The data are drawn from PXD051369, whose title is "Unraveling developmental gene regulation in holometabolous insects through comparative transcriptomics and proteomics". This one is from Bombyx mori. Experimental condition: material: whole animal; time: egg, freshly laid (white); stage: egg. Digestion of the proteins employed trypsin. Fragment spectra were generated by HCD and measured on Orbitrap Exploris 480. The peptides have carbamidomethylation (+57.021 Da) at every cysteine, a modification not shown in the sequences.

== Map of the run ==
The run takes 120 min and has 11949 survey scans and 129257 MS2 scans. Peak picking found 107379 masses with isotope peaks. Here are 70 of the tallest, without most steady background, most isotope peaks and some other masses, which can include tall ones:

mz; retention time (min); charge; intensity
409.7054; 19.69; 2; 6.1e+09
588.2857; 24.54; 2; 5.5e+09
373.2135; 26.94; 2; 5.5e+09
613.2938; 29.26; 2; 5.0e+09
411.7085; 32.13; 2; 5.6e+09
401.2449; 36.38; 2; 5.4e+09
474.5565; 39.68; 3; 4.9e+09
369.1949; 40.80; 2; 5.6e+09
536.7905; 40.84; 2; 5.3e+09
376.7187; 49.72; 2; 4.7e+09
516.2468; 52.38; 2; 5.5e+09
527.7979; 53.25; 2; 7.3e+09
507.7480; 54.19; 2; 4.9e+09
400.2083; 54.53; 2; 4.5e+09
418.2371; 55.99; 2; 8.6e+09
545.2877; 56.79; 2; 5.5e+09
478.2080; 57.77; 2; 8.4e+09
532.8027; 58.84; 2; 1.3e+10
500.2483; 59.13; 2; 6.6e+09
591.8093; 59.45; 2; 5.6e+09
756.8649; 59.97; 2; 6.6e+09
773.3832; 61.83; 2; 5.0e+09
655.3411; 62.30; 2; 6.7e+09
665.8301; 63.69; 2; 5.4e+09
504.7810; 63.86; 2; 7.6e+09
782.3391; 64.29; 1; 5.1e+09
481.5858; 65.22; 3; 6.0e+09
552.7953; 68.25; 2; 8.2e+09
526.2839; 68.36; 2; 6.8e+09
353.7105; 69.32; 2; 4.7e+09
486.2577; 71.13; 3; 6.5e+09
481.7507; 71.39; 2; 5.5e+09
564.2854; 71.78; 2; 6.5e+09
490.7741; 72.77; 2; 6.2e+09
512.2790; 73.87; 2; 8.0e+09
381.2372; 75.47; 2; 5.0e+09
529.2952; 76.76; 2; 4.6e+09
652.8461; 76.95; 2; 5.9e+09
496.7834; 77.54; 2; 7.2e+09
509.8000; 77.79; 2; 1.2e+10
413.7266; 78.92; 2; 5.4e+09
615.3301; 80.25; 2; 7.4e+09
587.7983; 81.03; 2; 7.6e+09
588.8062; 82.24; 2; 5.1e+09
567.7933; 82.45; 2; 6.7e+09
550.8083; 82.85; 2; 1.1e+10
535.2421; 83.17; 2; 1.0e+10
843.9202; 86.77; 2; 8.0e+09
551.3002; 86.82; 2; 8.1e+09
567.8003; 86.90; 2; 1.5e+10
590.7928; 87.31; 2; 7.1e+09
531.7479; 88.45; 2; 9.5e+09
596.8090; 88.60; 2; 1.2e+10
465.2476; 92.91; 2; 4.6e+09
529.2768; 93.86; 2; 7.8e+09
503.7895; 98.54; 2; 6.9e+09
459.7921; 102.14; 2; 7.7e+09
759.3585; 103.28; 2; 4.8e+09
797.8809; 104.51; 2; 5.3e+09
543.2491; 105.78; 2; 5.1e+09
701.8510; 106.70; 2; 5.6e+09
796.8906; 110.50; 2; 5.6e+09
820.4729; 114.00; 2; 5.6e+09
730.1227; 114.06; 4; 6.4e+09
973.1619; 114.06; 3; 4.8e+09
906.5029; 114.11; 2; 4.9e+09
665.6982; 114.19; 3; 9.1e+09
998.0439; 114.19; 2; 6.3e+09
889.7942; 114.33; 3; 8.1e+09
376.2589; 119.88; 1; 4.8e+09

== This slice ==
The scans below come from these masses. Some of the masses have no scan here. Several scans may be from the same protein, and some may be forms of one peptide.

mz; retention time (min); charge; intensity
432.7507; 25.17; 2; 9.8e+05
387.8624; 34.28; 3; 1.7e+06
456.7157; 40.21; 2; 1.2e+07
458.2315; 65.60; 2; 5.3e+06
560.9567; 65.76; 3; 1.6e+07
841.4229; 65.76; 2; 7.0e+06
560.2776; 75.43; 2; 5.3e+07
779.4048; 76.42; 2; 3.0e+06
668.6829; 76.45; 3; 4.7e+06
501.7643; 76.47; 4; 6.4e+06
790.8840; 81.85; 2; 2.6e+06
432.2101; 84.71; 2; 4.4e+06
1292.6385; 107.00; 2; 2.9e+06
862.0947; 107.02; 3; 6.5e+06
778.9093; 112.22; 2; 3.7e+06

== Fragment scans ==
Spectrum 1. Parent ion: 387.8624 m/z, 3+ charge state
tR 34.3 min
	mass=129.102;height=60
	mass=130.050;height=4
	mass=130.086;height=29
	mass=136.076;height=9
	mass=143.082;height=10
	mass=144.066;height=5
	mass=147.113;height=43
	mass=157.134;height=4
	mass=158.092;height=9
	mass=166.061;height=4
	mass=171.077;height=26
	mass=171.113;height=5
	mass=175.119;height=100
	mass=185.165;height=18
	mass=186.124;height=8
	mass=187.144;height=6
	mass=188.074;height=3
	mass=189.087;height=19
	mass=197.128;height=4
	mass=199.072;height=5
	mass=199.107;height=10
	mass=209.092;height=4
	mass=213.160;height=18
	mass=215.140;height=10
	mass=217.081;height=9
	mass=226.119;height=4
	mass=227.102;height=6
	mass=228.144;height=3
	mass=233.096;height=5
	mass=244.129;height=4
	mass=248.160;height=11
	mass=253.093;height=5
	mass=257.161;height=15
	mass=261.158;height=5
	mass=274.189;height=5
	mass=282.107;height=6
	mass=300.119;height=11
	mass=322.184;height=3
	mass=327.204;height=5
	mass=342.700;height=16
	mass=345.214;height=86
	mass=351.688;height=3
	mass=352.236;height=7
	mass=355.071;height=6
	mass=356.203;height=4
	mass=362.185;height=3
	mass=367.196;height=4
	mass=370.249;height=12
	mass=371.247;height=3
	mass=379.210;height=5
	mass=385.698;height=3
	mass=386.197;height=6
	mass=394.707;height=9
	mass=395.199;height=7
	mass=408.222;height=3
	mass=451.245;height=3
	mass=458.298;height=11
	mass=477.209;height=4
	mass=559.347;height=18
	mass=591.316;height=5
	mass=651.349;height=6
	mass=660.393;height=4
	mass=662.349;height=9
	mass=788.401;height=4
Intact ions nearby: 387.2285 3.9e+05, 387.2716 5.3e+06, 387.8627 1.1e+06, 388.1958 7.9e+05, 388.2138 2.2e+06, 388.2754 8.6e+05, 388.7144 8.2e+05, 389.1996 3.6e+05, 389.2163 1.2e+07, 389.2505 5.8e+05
Candidates, best first: {"MELHDKFNK": "near certain, 99%"}
From: Ubiquitin thioesterase (A0A8R1WIY5)
Ions assigned:
y1 +K 147.113
y2 +N 261.158
y3 +F 408.222
y5 +DK 651.349
y6 +H 788.401
y6(2+) 394.707
y7(2+) +L 451.245
y1-H2O 129.102
y1-NH3 130.086
y2-NH3 244.129
y6-H2O(2+) 385.698
y6-NH3(2+) 386.197
a2 233.096

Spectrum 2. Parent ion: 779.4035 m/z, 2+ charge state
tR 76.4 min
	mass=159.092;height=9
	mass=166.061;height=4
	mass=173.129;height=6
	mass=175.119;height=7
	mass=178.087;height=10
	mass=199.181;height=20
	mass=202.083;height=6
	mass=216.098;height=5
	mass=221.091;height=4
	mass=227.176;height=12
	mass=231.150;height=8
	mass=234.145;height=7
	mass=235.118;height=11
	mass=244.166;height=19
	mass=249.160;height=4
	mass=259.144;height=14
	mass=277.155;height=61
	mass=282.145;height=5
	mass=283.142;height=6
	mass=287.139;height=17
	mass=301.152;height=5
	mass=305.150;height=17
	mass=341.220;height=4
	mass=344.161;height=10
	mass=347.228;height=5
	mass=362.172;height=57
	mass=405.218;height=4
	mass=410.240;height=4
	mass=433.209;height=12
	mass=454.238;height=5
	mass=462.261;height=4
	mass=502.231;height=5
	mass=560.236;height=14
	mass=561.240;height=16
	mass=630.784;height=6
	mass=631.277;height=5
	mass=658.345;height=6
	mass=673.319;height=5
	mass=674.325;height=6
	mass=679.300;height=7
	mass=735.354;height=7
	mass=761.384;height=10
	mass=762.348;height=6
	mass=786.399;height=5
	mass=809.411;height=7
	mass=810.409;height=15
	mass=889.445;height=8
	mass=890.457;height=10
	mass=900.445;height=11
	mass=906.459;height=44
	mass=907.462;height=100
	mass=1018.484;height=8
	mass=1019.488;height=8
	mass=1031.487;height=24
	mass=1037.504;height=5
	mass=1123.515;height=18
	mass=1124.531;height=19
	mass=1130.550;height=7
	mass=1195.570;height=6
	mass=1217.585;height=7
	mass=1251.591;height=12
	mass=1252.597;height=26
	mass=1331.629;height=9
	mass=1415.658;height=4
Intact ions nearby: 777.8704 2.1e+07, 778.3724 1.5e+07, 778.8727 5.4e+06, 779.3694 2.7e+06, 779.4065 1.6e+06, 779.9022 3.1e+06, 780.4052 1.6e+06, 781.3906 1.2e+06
Candidates, best first: {"LLNSVMNQGEDLPK": "near certain, 99%"}
From: Delta(3,5)-Delta(2,4)-dienoyl-CoA isomerase, mitochondrial (A0A8R1WHR0)
Ions assigned:
y2 +PK 244.166
y6 658.345
y7 +Q 786.399
y9 +MN 1031.487
y10 +V 1130.550
y11 +S 1217.585
y12 +N 1331.629
b2 +LL 227.176
b3 +N 341.220
b4-H2O 410.240
a2 199.181

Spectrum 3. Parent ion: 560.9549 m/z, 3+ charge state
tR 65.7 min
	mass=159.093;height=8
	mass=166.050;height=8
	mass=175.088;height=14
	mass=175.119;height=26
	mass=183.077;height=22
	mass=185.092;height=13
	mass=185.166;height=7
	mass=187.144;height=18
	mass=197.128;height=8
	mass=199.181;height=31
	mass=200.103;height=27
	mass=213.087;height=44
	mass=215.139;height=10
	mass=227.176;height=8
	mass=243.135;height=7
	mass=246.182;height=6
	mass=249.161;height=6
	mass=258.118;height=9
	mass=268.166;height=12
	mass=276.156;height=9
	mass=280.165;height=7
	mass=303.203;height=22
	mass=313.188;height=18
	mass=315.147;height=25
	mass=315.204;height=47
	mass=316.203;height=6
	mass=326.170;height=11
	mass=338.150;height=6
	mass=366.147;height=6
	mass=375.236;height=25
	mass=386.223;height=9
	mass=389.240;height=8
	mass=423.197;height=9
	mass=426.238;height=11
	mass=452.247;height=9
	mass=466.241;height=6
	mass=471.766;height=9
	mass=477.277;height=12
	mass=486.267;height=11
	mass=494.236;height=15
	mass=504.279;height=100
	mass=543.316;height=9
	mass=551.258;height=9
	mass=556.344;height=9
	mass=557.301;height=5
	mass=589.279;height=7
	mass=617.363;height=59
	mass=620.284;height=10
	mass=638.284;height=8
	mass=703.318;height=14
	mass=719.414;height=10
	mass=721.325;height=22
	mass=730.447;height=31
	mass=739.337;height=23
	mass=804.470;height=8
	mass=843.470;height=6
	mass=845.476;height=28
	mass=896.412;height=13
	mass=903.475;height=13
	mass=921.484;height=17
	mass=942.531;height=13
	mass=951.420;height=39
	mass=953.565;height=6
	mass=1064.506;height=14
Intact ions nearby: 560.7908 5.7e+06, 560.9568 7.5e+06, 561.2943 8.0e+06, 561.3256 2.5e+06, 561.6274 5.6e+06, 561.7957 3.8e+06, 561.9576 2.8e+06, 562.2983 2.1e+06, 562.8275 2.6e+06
Candidates, best first: {"VGEHAGSTPDLIETVR": "near certain, 99%"}
From: Ubiquitin thioesterase (A0A8R1WIY5)
Ions assigned:
y1 +R 175.119
y3 +TV 375.236
y4 +E 504.279
y5 +I 617.363
y6 +L 730.447
y7 +D 845.476
y8 +P 942.531
y8(2+) 471.766
b4 423.197
b5 +A 494.236
b6 +G 551.258
b7 +S 638.284
b8 +T 739.337
b10 +PD 951.420
b11 +L 1064.506
y4-H2O 486.267
b7-H2O 620.284
b8-H2O 721.325
a5 466.241
int. PD-CO 185.092
int. LI-CO 199.181
int. PD 213.087
int. IE-CO 215.139
int. LI 227.176
int. IE 243.135
int. PDL 326.170

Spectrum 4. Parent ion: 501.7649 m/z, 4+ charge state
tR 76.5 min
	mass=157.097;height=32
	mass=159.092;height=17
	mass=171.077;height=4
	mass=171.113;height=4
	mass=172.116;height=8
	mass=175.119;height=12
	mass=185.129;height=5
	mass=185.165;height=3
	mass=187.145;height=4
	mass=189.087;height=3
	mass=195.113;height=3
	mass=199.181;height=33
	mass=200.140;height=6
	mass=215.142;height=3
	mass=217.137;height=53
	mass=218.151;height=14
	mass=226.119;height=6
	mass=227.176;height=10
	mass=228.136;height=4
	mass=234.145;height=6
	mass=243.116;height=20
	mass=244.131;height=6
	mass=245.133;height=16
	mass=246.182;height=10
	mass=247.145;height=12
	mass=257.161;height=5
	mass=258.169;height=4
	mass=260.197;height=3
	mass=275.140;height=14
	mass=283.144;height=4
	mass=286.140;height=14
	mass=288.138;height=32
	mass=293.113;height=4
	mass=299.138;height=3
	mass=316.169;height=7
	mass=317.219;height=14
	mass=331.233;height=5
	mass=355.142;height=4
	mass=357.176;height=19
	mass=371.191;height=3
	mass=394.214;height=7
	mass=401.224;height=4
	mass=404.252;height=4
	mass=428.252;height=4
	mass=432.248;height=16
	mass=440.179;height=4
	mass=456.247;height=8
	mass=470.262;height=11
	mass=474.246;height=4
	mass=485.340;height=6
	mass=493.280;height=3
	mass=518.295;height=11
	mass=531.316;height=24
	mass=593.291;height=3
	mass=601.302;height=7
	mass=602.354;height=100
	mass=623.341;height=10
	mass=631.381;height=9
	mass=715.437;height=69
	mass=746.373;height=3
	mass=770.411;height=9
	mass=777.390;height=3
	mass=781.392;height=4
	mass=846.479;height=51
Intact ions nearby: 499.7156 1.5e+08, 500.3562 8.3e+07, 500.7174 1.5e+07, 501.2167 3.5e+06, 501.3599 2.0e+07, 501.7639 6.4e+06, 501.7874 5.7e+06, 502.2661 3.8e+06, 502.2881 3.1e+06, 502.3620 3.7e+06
Candidates, best first: {"LLTDKQEYDKFYEIAK": "very likely, 90%"}
From: Ubiquitin thioesterase (A0A8R1WIY5)
Ions assigned:
y2 +AK 218.151
y3 +I 331.233
y5 +YE 623.341
y6 +F 770.411
y12(2+) 781.392
y14(3+) +TD 593.291
b2 +LL 227.176
y2-H2O 200.140
a2 199.181
Likely interfering peptide: GVMLAVDAVK, 2+, precursor 501.79. Ions: b2 157.097, y2 246.182, b3 288.138, y3 317.219, b4 401.224, y4 432.248, y5 531.316, y6 602.354, y7 715.437, y8 846.479

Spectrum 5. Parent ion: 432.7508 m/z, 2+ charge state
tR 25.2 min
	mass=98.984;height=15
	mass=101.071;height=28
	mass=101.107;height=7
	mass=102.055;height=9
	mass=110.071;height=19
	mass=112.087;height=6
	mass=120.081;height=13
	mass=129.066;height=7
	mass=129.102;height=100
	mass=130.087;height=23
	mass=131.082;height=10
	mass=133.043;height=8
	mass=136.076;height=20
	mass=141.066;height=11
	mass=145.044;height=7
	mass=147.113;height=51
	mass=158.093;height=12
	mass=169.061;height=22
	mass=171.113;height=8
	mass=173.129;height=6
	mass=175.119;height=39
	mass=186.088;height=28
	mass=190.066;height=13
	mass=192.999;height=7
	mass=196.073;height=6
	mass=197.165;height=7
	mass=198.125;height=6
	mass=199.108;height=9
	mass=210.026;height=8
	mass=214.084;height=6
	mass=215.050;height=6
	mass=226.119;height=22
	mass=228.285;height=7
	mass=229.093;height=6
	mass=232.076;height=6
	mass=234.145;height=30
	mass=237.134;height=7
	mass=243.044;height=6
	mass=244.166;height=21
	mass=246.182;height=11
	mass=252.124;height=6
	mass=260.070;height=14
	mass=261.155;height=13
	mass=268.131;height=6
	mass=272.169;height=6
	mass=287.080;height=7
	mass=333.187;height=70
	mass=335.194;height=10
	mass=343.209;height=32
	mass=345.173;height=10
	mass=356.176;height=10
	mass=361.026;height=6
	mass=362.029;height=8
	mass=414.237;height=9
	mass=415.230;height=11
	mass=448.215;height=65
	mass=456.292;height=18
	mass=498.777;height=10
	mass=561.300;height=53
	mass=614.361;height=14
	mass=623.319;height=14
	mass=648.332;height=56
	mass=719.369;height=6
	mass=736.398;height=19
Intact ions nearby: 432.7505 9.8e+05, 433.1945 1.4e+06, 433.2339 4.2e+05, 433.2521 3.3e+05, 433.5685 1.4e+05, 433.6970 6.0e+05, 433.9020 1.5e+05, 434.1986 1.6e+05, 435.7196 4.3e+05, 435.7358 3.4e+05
Candidates, best first: {"KLNTFNK": "toss-up, 60%", "none of these": "toss-up, 40%"}
From: Delta(3,5)-Delta(2,4)-dienoyl-CoA isomerase, mitochondrial (A0A8R1WHR0), if the peptide is right
Ions assigned:
y1 +K 147.113
y2 +N 261.155
y5 +NTF 623.319
y6 +L 736.398
y1-H2O 129.102
y1-NH3 130.087
y6-NH3 719.369
a1 101.107
F immonium 120.081

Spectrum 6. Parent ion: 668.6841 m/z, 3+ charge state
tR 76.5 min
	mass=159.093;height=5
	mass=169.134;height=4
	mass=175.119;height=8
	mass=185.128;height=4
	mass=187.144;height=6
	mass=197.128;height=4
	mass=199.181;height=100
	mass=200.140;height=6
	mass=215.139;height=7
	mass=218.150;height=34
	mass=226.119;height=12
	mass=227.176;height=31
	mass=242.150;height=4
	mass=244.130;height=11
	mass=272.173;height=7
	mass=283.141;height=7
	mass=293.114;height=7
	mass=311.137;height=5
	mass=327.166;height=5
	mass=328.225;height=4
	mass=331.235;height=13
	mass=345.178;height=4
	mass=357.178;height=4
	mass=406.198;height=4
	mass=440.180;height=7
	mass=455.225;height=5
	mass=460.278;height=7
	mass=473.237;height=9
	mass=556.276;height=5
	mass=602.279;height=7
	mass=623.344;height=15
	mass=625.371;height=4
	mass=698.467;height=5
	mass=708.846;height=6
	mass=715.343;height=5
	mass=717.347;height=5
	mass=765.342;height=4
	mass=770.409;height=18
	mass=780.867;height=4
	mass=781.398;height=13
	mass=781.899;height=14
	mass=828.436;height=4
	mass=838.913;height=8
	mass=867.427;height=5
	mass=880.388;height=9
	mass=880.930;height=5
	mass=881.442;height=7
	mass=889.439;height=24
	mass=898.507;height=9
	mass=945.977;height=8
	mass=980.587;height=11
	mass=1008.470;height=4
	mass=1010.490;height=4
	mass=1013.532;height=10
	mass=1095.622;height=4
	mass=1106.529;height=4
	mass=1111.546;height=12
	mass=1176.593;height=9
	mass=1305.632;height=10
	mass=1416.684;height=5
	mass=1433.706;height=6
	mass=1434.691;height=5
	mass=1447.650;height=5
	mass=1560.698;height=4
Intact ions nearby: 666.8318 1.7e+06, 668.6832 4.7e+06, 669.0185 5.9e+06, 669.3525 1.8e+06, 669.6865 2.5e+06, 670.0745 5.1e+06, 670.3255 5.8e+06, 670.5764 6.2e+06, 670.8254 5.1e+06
The same neutral mass as scan 4, at another charge and at about the same time. Shared peaks include that scan's b2, y2, y3, y5, y6 and y12(2+).
Candidates, best first: {"LLTDKQEYDKFYEIAK": "near certain, 99%"}
From: Ubiquitin thioesterase (A0A8R1WIY5)
Ions assigned:
y2 +AK 218.150
y3 +I 331.235
y4 +E 460.278
y5 +Y 623.344
y6 +F 770.409
y7 +K 898.507
y8 +D 1013.532
y9 +Y 1176.593
y10 +E 1305.632
y11 +Q 1433.706
y11(2+) 717.347
y12(2+) +K 781.398
y13(2+) +D 838.913
y14(2+) +T 889.439
y15(2+) +L 945.977
b2 +LL 227.176
b3 +T 328.225
b7 828.436
b9 +YD 1106.529
y2-H2O 200.140
y11-NH3 1416.684
y11-NH3(2+) 708.846
y14-NH3(2+) 880.930
a2 199.181
int. IA 185.128
int. LT-CO 187.144
int. LT-H2O 197.128
int. LT 215.139
int. DK 244.130
int. EY 293.114
int. FY 311.137
int. TDK-H2O 327.166
int. TDK 345.178
int. YEI 406.198
int. FYE 440.180
int. TDKQ 473.237
y12(2+) M+1 781.899

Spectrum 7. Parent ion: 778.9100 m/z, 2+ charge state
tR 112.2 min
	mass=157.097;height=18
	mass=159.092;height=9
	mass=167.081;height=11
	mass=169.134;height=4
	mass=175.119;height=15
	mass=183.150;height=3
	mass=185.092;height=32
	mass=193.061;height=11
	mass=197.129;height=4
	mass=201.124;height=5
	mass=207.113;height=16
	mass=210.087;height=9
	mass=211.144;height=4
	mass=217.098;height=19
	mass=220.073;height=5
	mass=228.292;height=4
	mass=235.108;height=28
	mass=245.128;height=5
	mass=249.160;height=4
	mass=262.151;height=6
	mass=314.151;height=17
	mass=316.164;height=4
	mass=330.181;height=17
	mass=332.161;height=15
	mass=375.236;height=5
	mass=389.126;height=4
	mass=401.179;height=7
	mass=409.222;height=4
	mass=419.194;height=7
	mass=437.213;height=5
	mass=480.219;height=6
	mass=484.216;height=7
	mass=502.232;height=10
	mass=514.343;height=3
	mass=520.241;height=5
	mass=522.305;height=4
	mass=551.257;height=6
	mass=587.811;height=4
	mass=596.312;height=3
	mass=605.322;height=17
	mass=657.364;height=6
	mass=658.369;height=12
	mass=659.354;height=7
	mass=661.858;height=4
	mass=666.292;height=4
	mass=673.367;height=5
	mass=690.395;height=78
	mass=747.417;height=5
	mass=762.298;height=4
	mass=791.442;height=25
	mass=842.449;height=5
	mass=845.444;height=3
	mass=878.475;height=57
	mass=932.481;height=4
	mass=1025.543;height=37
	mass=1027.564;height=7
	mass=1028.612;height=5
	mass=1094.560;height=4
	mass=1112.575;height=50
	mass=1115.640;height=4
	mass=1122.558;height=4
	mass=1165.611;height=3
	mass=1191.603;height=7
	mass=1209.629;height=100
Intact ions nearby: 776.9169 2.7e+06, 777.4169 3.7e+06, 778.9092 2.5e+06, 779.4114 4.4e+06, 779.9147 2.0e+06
Candidates, best first: {"FSLPSFSTPAFLSR": "near certain, 99%"}
From: Vesicle transport protein (A0A8R2GC48)
Ions assigned:
y1 +R 175.119
y2 +S 262.151
y3 +L 375.236
y4 +F 522.305
y6 +PA 690.395
y7 +T 791.442
y8 +S 878.475
y9 +F 1025.543
y10 +S 1112.575
y11 +P 1209.629
y11(2+) 605.322
y12(2+) +L 661.858
b2 +FS 235.108
y2-NH3 245.128
y6-NH3 673.367
y10-H2O 1094.560
y11-H2O(2+) 596.312
b2-H2O 217.098
b3-H2O 330.181
a2 207.113
int. PS-CO 157.097
int. PS-H2O 167.081
int. LP-CO 183.150
int. PS 185.092
int. SL 201.124
int. LP 211.144
int. PSF-H2O 314.151
int. PAF 316.164
int. PSF 332.161
int. PSFS 419.194
int. PSFST 520.241

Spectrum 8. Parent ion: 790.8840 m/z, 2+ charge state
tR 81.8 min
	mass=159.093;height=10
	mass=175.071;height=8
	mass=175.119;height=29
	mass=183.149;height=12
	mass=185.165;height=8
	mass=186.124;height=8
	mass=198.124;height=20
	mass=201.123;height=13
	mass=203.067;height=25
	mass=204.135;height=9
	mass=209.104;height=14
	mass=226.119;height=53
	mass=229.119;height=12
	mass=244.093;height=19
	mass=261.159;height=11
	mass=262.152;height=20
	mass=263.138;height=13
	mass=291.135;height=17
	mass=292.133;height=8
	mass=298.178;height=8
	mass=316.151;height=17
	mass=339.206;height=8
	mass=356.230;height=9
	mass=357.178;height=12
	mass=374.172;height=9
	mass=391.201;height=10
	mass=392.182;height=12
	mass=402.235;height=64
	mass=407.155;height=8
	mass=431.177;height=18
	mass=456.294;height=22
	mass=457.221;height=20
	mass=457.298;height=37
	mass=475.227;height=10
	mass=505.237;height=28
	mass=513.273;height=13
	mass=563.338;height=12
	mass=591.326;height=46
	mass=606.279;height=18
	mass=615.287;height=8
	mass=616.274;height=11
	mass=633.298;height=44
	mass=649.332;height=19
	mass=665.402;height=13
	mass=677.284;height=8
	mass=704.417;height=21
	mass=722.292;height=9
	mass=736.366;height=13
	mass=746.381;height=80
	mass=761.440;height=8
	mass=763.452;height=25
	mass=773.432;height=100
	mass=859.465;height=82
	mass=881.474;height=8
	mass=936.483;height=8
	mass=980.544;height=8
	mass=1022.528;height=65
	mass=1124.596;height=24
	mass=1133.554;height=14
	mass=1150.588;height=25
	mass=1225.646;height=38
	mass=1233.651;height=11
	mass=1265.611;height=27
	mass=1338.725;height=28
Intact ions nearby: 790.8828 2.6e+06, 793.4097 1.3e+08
Candidates, best first: {"SDLDQYLLQNESR": "near certain, 99%"}
From: Vesicle transport protein (A0A8R2GC48)
Ions assigned:
y1 +R 175.119
y2 +S 262.152
y4 +NE 505.237
y5 +Q 633.298
y6 +L 746.381
y7 +L 859.465
y8 +Y 1022.528
y9 +Q 1150.588
y10 +D 1265.611
b2 +SD 203.067
b3 +L 316.151
b4 +D 431.177
y3-NH3 374.172
y5-H2O 615.287
y5-NH3 616.274
y9-NH3 1133.554
a2 175.071
int. LDQ 357.178
int. DQY 407.155
Likely interfering peptide: MTNPISSLSPYQNK, 2+, precursor 790.39. Ions: y5 649.332, y6 736.366, y8 936.483, y11 1233.651

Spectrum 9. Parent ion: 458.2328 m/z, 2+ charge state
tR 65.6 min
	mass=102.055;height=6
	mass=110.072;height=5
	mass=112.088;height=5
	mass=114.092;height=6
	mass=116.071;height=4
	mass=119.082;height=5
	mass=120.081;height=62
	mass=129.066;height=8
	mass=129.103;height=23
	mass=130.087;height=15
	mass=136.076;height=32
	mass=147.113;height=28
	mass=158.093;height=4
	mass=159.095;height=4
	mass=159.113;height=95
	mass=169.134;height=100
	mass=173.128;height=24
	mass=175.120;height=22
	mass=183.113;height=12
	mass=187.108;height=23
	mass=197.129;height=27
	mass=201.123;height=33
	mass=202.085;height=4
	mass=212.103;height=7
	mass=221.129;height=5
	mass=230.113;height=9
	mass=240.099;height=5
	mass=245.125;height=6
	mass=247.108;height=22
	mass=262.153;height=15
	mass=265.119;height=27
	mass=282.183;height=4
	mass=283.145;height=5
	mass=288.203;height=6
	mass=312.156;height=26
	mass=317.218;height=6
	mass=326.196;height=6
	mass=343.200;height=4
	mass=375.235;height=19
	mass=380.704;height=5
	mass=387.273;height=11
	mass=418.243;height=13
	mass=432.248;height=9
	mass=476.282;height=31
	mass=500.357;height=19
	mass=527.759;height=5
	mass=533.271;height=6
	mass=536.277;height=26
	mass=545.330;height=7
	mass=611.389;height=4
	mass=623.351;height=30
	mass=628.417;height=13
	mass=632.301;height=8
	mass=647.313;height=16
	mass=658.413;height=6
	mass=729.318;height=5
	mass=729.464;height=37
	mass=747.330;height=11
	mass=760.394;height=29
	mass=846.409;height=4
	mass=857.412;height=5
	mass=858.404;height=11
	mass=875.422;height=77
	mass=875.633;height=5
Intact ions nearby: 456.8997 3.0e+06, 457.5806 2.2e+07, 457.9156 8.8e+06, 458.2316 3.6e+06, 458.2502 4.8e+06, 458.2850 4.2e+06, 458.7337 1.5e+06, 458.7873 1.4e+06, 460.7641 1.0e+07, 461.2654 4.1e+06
Candidates, best first: {"EYFTLSR": "very likely, 90%"}
From: Vesicle transport protein (A0A8R2GC48)
Ions assigned:
y1 +R 175.120
y2 +S 262.153
y3 +L 375.235
y4 +T 476.282
y5 +F 623.351
y1-NH3 158.093
y2-NH3 245.125
a1 102.055
a2 265.119
R-NH3 immonium 112.088
F immonium 120.081
Y immonium 136.076
Likely interfering peptide: ISVPVDLNDRDK, 3+, precursor 457.58. Ions: y1 147.113, b2 201.123, y3 418.243, y4 533.271, y5 647.313, y6 760.394, y7 875.422

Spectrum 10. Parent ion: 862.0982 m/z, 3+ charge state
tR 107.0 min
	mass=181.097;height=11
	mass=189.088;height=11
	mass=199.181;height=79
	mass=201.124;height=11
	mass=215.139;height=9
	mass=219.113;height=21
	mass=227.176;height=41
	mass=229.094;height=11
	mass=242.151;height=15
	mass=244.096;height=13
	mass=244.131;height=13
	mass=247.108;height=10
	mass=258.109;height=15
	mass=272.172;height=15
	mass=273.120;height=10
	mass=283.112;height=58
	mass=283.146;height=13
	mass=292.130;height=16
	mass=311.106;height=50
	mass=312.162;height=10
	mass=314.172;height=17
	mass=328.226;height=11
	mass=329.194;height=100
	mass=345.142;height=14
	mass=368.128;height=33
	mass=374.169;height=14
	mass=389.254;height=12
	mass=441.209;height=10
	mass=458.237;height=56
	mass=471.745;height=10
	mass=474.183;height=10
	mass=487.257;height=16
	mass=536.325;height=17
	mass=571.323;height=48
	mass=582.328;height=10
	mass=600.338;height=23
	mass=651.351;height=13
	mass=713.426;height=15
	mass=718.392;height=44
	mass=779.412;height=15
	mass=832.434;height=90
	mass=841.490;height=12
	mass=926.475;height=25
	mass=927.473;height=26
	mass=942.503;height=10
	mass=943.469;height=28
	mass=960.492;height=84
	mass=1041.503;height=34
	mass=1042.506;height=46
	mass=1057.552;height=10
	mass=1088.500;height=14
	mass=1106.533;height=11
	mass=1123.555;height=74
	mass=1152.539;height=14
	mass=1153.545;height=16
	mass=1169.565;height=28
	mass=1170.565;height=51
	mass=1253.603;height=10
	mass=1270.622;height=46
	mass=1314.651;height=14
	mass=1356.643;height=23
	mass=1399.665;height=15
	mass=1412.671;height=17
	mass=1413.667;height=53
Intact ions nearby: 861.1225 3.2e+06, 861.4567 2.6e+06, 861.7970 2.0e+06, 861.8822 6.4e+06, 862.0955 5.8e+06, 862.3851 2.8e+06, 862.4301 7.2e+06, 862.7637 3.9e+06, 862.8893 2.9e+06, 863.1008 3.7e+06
Candidates, best first: {"LITSGQLQTDQEFYQNFIEGPR": "near certain, 99%"}
From: Ubiquitin thioesterase (A0A8R1WIY5)
Ions assigned:
y2 +PR 272.172
y3 +G 329.194
y4 +E 458.237
y5 +I 571.323
y6 +F 718.392
y7 +N 832.434
y8 +Q 960.492
y9 +Y 1123.555
y10 +F 1270.622
y11 +E 1399.665
b2 +LI 227.176
b3 +T 328.226
b6 +SGQ 600.338
b7 +L 713.426
b8 +Q 841.490
b10 +TD 1057.552
b12 +QE 1314.651
y4-NH3 441.209
y8-NH3 943.469
y8-H2O(2+) 471.745
y9-NH3 1106.533
y10-NH3 1253.603
y20-H2O(2+) 1170.565
b6-H2O 582.328
a2 199.181
int. TS 189.088
int. IT 215.139
int. QL 242.151
int. DQ 244.096
int. QE 258.109
int. SGQ 273.120
int. YQ 292.130
int. QTD 345.142
int. TSGQ 374.169
int. TDQE 474.183

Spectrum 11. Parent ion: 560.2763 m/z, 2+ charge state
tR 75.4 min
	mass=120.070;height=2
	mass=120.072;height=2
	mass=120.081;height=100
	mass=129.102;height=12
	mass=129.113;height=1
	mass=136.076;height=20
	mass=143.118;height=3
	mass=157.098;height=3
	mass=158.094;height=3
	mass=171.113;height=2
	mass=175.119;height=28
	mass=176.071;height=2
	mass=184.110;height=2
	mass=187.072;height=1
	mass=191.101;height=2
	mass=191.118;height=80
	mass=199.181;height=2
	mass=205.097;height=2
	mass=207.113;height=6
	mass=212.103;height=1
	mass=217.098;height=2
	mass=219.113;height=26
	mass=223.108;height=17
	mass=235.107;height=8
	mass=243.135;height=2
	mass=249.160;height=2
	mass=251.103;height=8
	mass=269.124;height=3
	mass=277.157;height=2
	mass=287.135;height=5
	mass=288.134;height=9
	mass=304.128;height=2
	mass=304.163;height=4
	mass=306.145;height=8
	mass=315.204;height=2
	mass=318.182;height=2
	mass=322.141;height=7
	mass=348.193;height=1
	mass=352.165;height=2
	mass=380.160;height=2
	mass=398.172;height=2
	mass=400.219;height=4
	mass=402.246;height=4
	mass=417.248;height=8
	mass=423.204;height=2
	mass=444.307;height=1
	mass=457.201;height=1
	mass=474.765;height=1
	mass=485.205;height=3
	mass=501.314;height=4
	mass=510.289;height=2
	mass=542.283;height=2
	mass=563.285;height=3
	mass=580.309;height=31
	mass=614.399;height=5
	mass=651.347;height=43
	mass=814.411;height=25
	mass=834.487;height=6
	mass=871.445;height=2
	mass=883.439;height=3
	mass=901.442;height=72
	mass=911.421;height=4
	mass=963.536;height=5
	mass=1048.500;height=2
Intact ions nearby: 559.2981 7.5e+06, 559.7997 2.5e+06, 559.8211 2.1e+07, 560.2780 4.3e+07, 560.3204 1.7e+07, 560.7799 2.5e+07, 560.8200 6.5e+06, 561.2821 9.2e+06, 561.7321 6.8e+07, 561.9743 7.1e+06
Candidates, best first: {"AFSYAYLER": "near certain, 99%"}
From: Ubiquitin thioesterase (A0A8R1WIY5)
Ions assigned:
y1 +R 175.119
y2 +E 304.163
y3 +L 417.248
y4 +Y 580.309
y5 +A 651.347
y6 +Y 814.411
y7 +S 901.442
b2 +AF 219.113
b3 +S 306.145
y1-NH3 158.094
y2-NH3 287.135
y3-NH3 400.219
y4-NH3 563.285
y7-H2O 883.439
b3-H2O 288.134
a2 191.118
int. FS-CO 207.113
int. FS-H2O 217.098
int. SY-CO 223.108
int. FS 235.107
int. LE 243.135
int. YL-CO 249.160
int. SY 251.103
int. YL 277.157
int. SYA-H2O 304.128
int. SYA 322.141
int. AYL 348.193
int. FSY-H2O 380.160
int. FSY 398.172
int. SYAY 485.205
F immonium 120.081
R immonium 129.113
Y immonium 136.076

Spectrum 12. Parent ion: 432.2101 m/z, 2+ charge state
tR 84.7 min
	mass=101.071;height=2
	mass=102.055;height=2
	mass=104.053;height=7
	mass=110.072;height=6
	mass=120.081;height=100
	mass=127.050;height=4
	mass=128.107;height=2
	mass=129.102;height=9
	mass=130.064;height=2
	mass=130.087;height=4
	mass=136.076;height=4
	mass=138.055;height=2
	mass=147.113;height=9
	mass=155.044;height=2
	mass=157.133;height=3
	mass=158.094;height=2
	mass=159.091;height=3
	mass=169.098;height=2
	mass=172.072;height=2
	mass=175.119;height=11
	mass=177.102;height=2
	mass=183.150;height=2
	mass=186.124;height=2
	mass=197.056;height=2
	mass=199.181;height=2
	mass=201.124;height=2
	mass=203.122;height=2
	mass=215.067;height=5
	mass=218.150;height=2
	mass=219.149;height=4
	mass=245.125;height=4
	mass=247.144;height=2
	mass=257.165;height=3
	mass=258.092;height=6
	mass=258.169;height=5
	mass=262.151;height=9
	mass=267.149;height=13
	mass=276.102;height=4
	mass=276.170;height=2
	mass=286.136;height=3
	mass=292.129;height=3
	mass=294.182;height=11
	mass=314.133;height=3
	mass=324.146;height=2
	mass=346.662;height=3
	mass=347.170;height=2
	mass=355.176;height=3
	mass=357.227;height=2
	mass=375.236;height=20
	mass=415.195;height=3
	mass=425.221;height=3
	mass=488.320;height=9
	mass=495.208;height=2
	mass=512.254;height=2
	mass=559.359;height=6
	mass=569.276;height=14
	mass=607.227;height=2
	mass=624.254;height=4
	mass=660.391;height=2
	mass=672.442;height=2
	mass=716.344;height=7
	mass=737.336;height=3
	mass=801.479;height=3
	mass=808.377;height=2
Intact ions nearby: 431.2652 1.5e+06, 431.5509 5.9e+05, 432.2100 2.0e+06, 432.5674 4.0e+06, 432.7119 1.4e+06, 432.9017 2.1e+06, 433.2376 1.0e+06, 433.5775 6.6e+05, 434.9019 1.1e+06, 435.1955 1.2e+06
Candidates, best first: {"FFGSMFK": "near certain, 99%"}
From: Vesicle transport protein (A0A8R2GC48)
Ions assigned:
y1 +K 147.113
y2 +F 294.182
y3 +M 425.221
y4 +S 512.254
y5 +G 569.276
y6 +F 716.344
y1-H2O 129.102
y1-NH3 130.087
y2-H2O 276.170
a2 267.149
int. GSM-H2O 258.092
int. GSM 276.102
int. FGS 292.129
M immonium 104.053
F immonium 120.081
Likely interfering peptide: GNWHELAILSR, 3+, precursor 432.57. Ions: b2 172.072, y1 175.119, y2 262.151, y3 375.236, y4 488.320, b4 495.208, y5 559.359, b5 624.254, y6 672.442, b6 737.336, y7 801.479, b7 808.377

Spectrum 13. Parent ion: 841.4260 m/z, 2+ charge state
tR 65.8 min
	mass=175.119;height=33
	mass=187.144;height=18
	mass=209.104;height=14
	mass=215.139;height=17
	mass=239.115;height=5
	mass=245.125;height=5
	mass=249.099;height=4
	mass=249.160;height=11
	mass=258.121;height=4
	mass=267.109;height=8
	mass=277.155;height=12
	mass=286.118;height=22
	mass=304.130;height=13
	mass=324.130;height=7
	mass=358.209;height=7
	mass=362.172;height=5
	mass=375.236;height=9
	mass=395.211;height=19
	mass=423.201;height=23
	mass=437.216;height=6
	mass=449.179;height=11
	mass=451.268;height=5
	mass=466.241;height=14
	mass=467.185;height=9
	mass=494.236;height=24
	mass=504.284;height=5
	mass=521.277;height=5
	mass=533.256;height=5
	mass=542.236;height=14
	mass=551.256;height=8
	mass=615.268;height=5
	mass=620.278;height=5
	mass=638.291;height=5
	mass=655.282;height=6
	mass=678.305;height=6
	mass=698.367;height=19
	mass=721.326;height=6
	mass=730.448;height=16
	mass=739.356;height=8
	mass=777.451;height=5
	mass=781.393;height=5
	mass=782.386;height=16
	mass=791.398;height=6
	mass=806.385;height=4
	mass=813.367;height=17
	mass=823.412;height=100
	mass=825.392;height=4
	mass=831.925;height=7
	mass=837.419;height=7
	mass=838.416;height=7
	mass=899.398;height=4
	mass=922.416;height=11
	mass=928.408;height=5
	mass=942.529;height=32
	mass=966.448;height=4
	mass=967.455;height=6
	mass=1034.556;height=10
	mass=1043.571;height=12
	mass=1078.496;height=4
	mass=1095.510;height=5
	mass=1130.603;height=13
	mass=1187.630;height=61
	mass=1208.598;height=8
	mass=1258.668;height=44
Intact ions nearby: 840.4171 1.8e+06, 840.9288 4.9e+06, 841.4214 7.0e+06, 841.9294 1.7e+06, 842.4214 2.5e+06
Candidates, best first: {"VGEHAGSTPDLIETVR as its M+1 isotope": "very likely, 90%"}
From: Ubiquitin thioesterase (A0A8R1WIY5)
Ions assigned:
y1 +R 175.119
y3 +TV 375.236
y4 +E 504.284
y6 +LI 730.448
y8 +PD 942.529
y9 +T 1043.571
y10 +S 1130.603
y11 +G 1187.630
y12 +A 1258.668
y13(2+) +H 698.367
y15(2+) +GE 791.398
b4 423.201
b5 +A 494.236
b6 +G 551.256
b7 +S 638.291
y3-NH3 358.209
y15-H2O(2+) 782.386
b7-H2O 620.278
b8-H2O 721.326
a5 466.241
parent-H2O(2+) 831.925
int. HA 209.104
int. EH-CO 239.115
int. EH-H2O 249.099
int. EH 267.109
int. GEH 324.130

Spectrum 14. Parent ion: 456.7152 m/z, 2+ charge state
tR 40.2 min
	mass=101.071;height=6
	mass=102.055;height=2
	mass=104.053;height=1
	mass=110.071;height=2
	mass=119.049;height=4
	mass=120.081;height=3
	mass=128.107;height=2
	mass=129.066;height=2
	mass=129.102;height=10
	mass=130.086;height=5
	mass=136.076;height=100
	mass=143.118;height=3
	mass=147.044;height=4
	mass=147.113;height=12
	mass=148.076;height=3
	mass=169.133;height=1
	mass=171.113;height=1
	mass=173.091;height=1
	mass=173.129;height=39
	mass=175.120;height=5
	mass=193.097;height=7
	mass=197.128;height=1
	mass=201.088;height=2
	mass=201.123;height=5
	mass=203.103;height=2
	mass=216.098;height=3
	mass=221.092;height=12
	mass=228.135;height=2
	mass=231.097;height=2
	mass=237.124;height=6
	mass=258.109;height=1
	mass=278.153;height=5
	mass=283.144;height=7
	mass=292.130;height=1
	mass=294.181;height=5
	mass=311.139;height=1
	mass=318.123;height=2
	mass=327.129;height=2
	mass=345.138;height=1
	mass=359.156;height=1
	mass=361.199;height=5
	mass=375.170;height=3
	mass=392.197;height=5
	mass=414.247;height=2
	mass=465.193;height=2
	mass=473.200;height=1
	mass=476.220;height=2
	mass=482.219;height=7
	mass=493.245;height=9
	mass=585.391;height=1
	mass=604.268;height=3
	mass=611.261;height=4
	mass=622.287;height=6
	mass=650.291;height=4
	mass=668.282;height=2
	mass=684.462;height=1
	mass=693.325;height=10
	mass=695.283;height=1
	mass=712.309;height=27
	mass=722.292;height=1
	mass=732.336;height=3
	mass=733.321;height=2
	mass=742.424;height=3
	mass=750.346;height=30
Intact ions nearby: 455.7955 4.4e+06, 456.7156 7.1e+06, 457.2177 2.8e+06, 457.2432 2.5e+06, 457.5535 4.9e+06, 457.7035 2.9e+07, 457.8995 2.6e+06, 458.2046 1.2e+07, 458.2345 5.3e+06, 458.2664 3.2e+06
Candidates, best first: {"TVTEFCR": "near certain, 98%"}
From: Ubiquitin thioesterase (A0A8R1WIY5)
Ions assigned:
y1 +R 175.120
y3 +FC 482.219
y4 +E 611.261
y5 +T 712.309
b2 +TV 201.123
y2-NH3 318.123
y3-NH3 465.193
y5-NH3 695.283
a2 173.129
E immonium 102.055
F immonium 120.081

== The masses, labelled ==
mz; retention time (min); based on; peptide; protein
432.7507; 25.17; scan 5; KLNTFNK (uncertain); Delta(3,5)-Delta(2,4)-dienoyl-CoA isomerase, mitochondrial (A0A8R1WHR0), if the peptide is right
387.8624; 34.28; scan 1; MELHDKFNK; Ubiquitin thioesterase (A0A8R1WIY5)
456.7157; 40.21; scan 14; TVTEFCR; Ubiquitin thioesterase (A0A8R1WIY5)
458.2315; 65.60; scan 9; EYFTLSR; Vesicle transport protein (A0A8R2GC48)
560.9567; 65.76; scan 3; VGEHAGSTPDLIETVR; Ubiquitin thioesterase (A0A8R1WIY5)
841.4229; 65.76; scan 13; VGEHAGSTPDLIETVR as its M+1 isotope; Ubiquitin thioesterase (A0A8R1WIY5)
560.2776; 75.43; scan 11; AFSYAYLER; Ubiquitin thioesterase (A0A8R1WIY5)
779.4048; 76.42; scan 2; LLNSVMNQGEDLPK; Delta(3,5)-Delta(2,4)-dienoyl-CoA isomerase, mitochondrial (A0A8R1WHR0)
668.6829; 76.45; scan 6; LLTDKQEYDKFYEIAK; Ubiquitin thioesterase (A0A8R1WIY5)
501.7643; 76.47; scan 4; LLTDKQEYDKFYEIAK; Ubiquitin thioesterase (A0A8R1WIY5)
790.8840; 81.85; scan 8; SDLDQYLLQNESR; Vesicle transport protein (A0A8R2GC48)
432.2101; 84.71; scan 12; FFGSMFK; Vesicle transport protein (A0A8R2GC48)
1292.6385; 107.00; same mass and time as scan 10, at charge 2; LITSGQLQTDQEFYQNFIEGPR; Ubiquitin thioesterase (A0A8R1WIY5)
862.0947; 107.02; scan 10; LITSGQLQTDQEFYQNFIEGPR; Ubiquitin thioesterase (A0A8R1WIY5)
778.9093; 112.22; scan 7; FSLPSFSTPAFLSR; Vesicle transport protein (A0A8R2GC48)

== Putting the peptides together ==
- Scans 1, 3, 4, 6, 10, 11, 13 and 14: 6 peptides of Ubiquitin thioesterase (A0A8R1WIY5). These scans cover residues 90-114, 144-168 and 181-209 of its 275 residues.
- Scans 7, 8, 9 and 12: 4 peptides of Vesicle transport protein (A0A8R2GC48). These scans cover residues 6-18, 23-36, 56-62 and 185-191 of its 200 residues.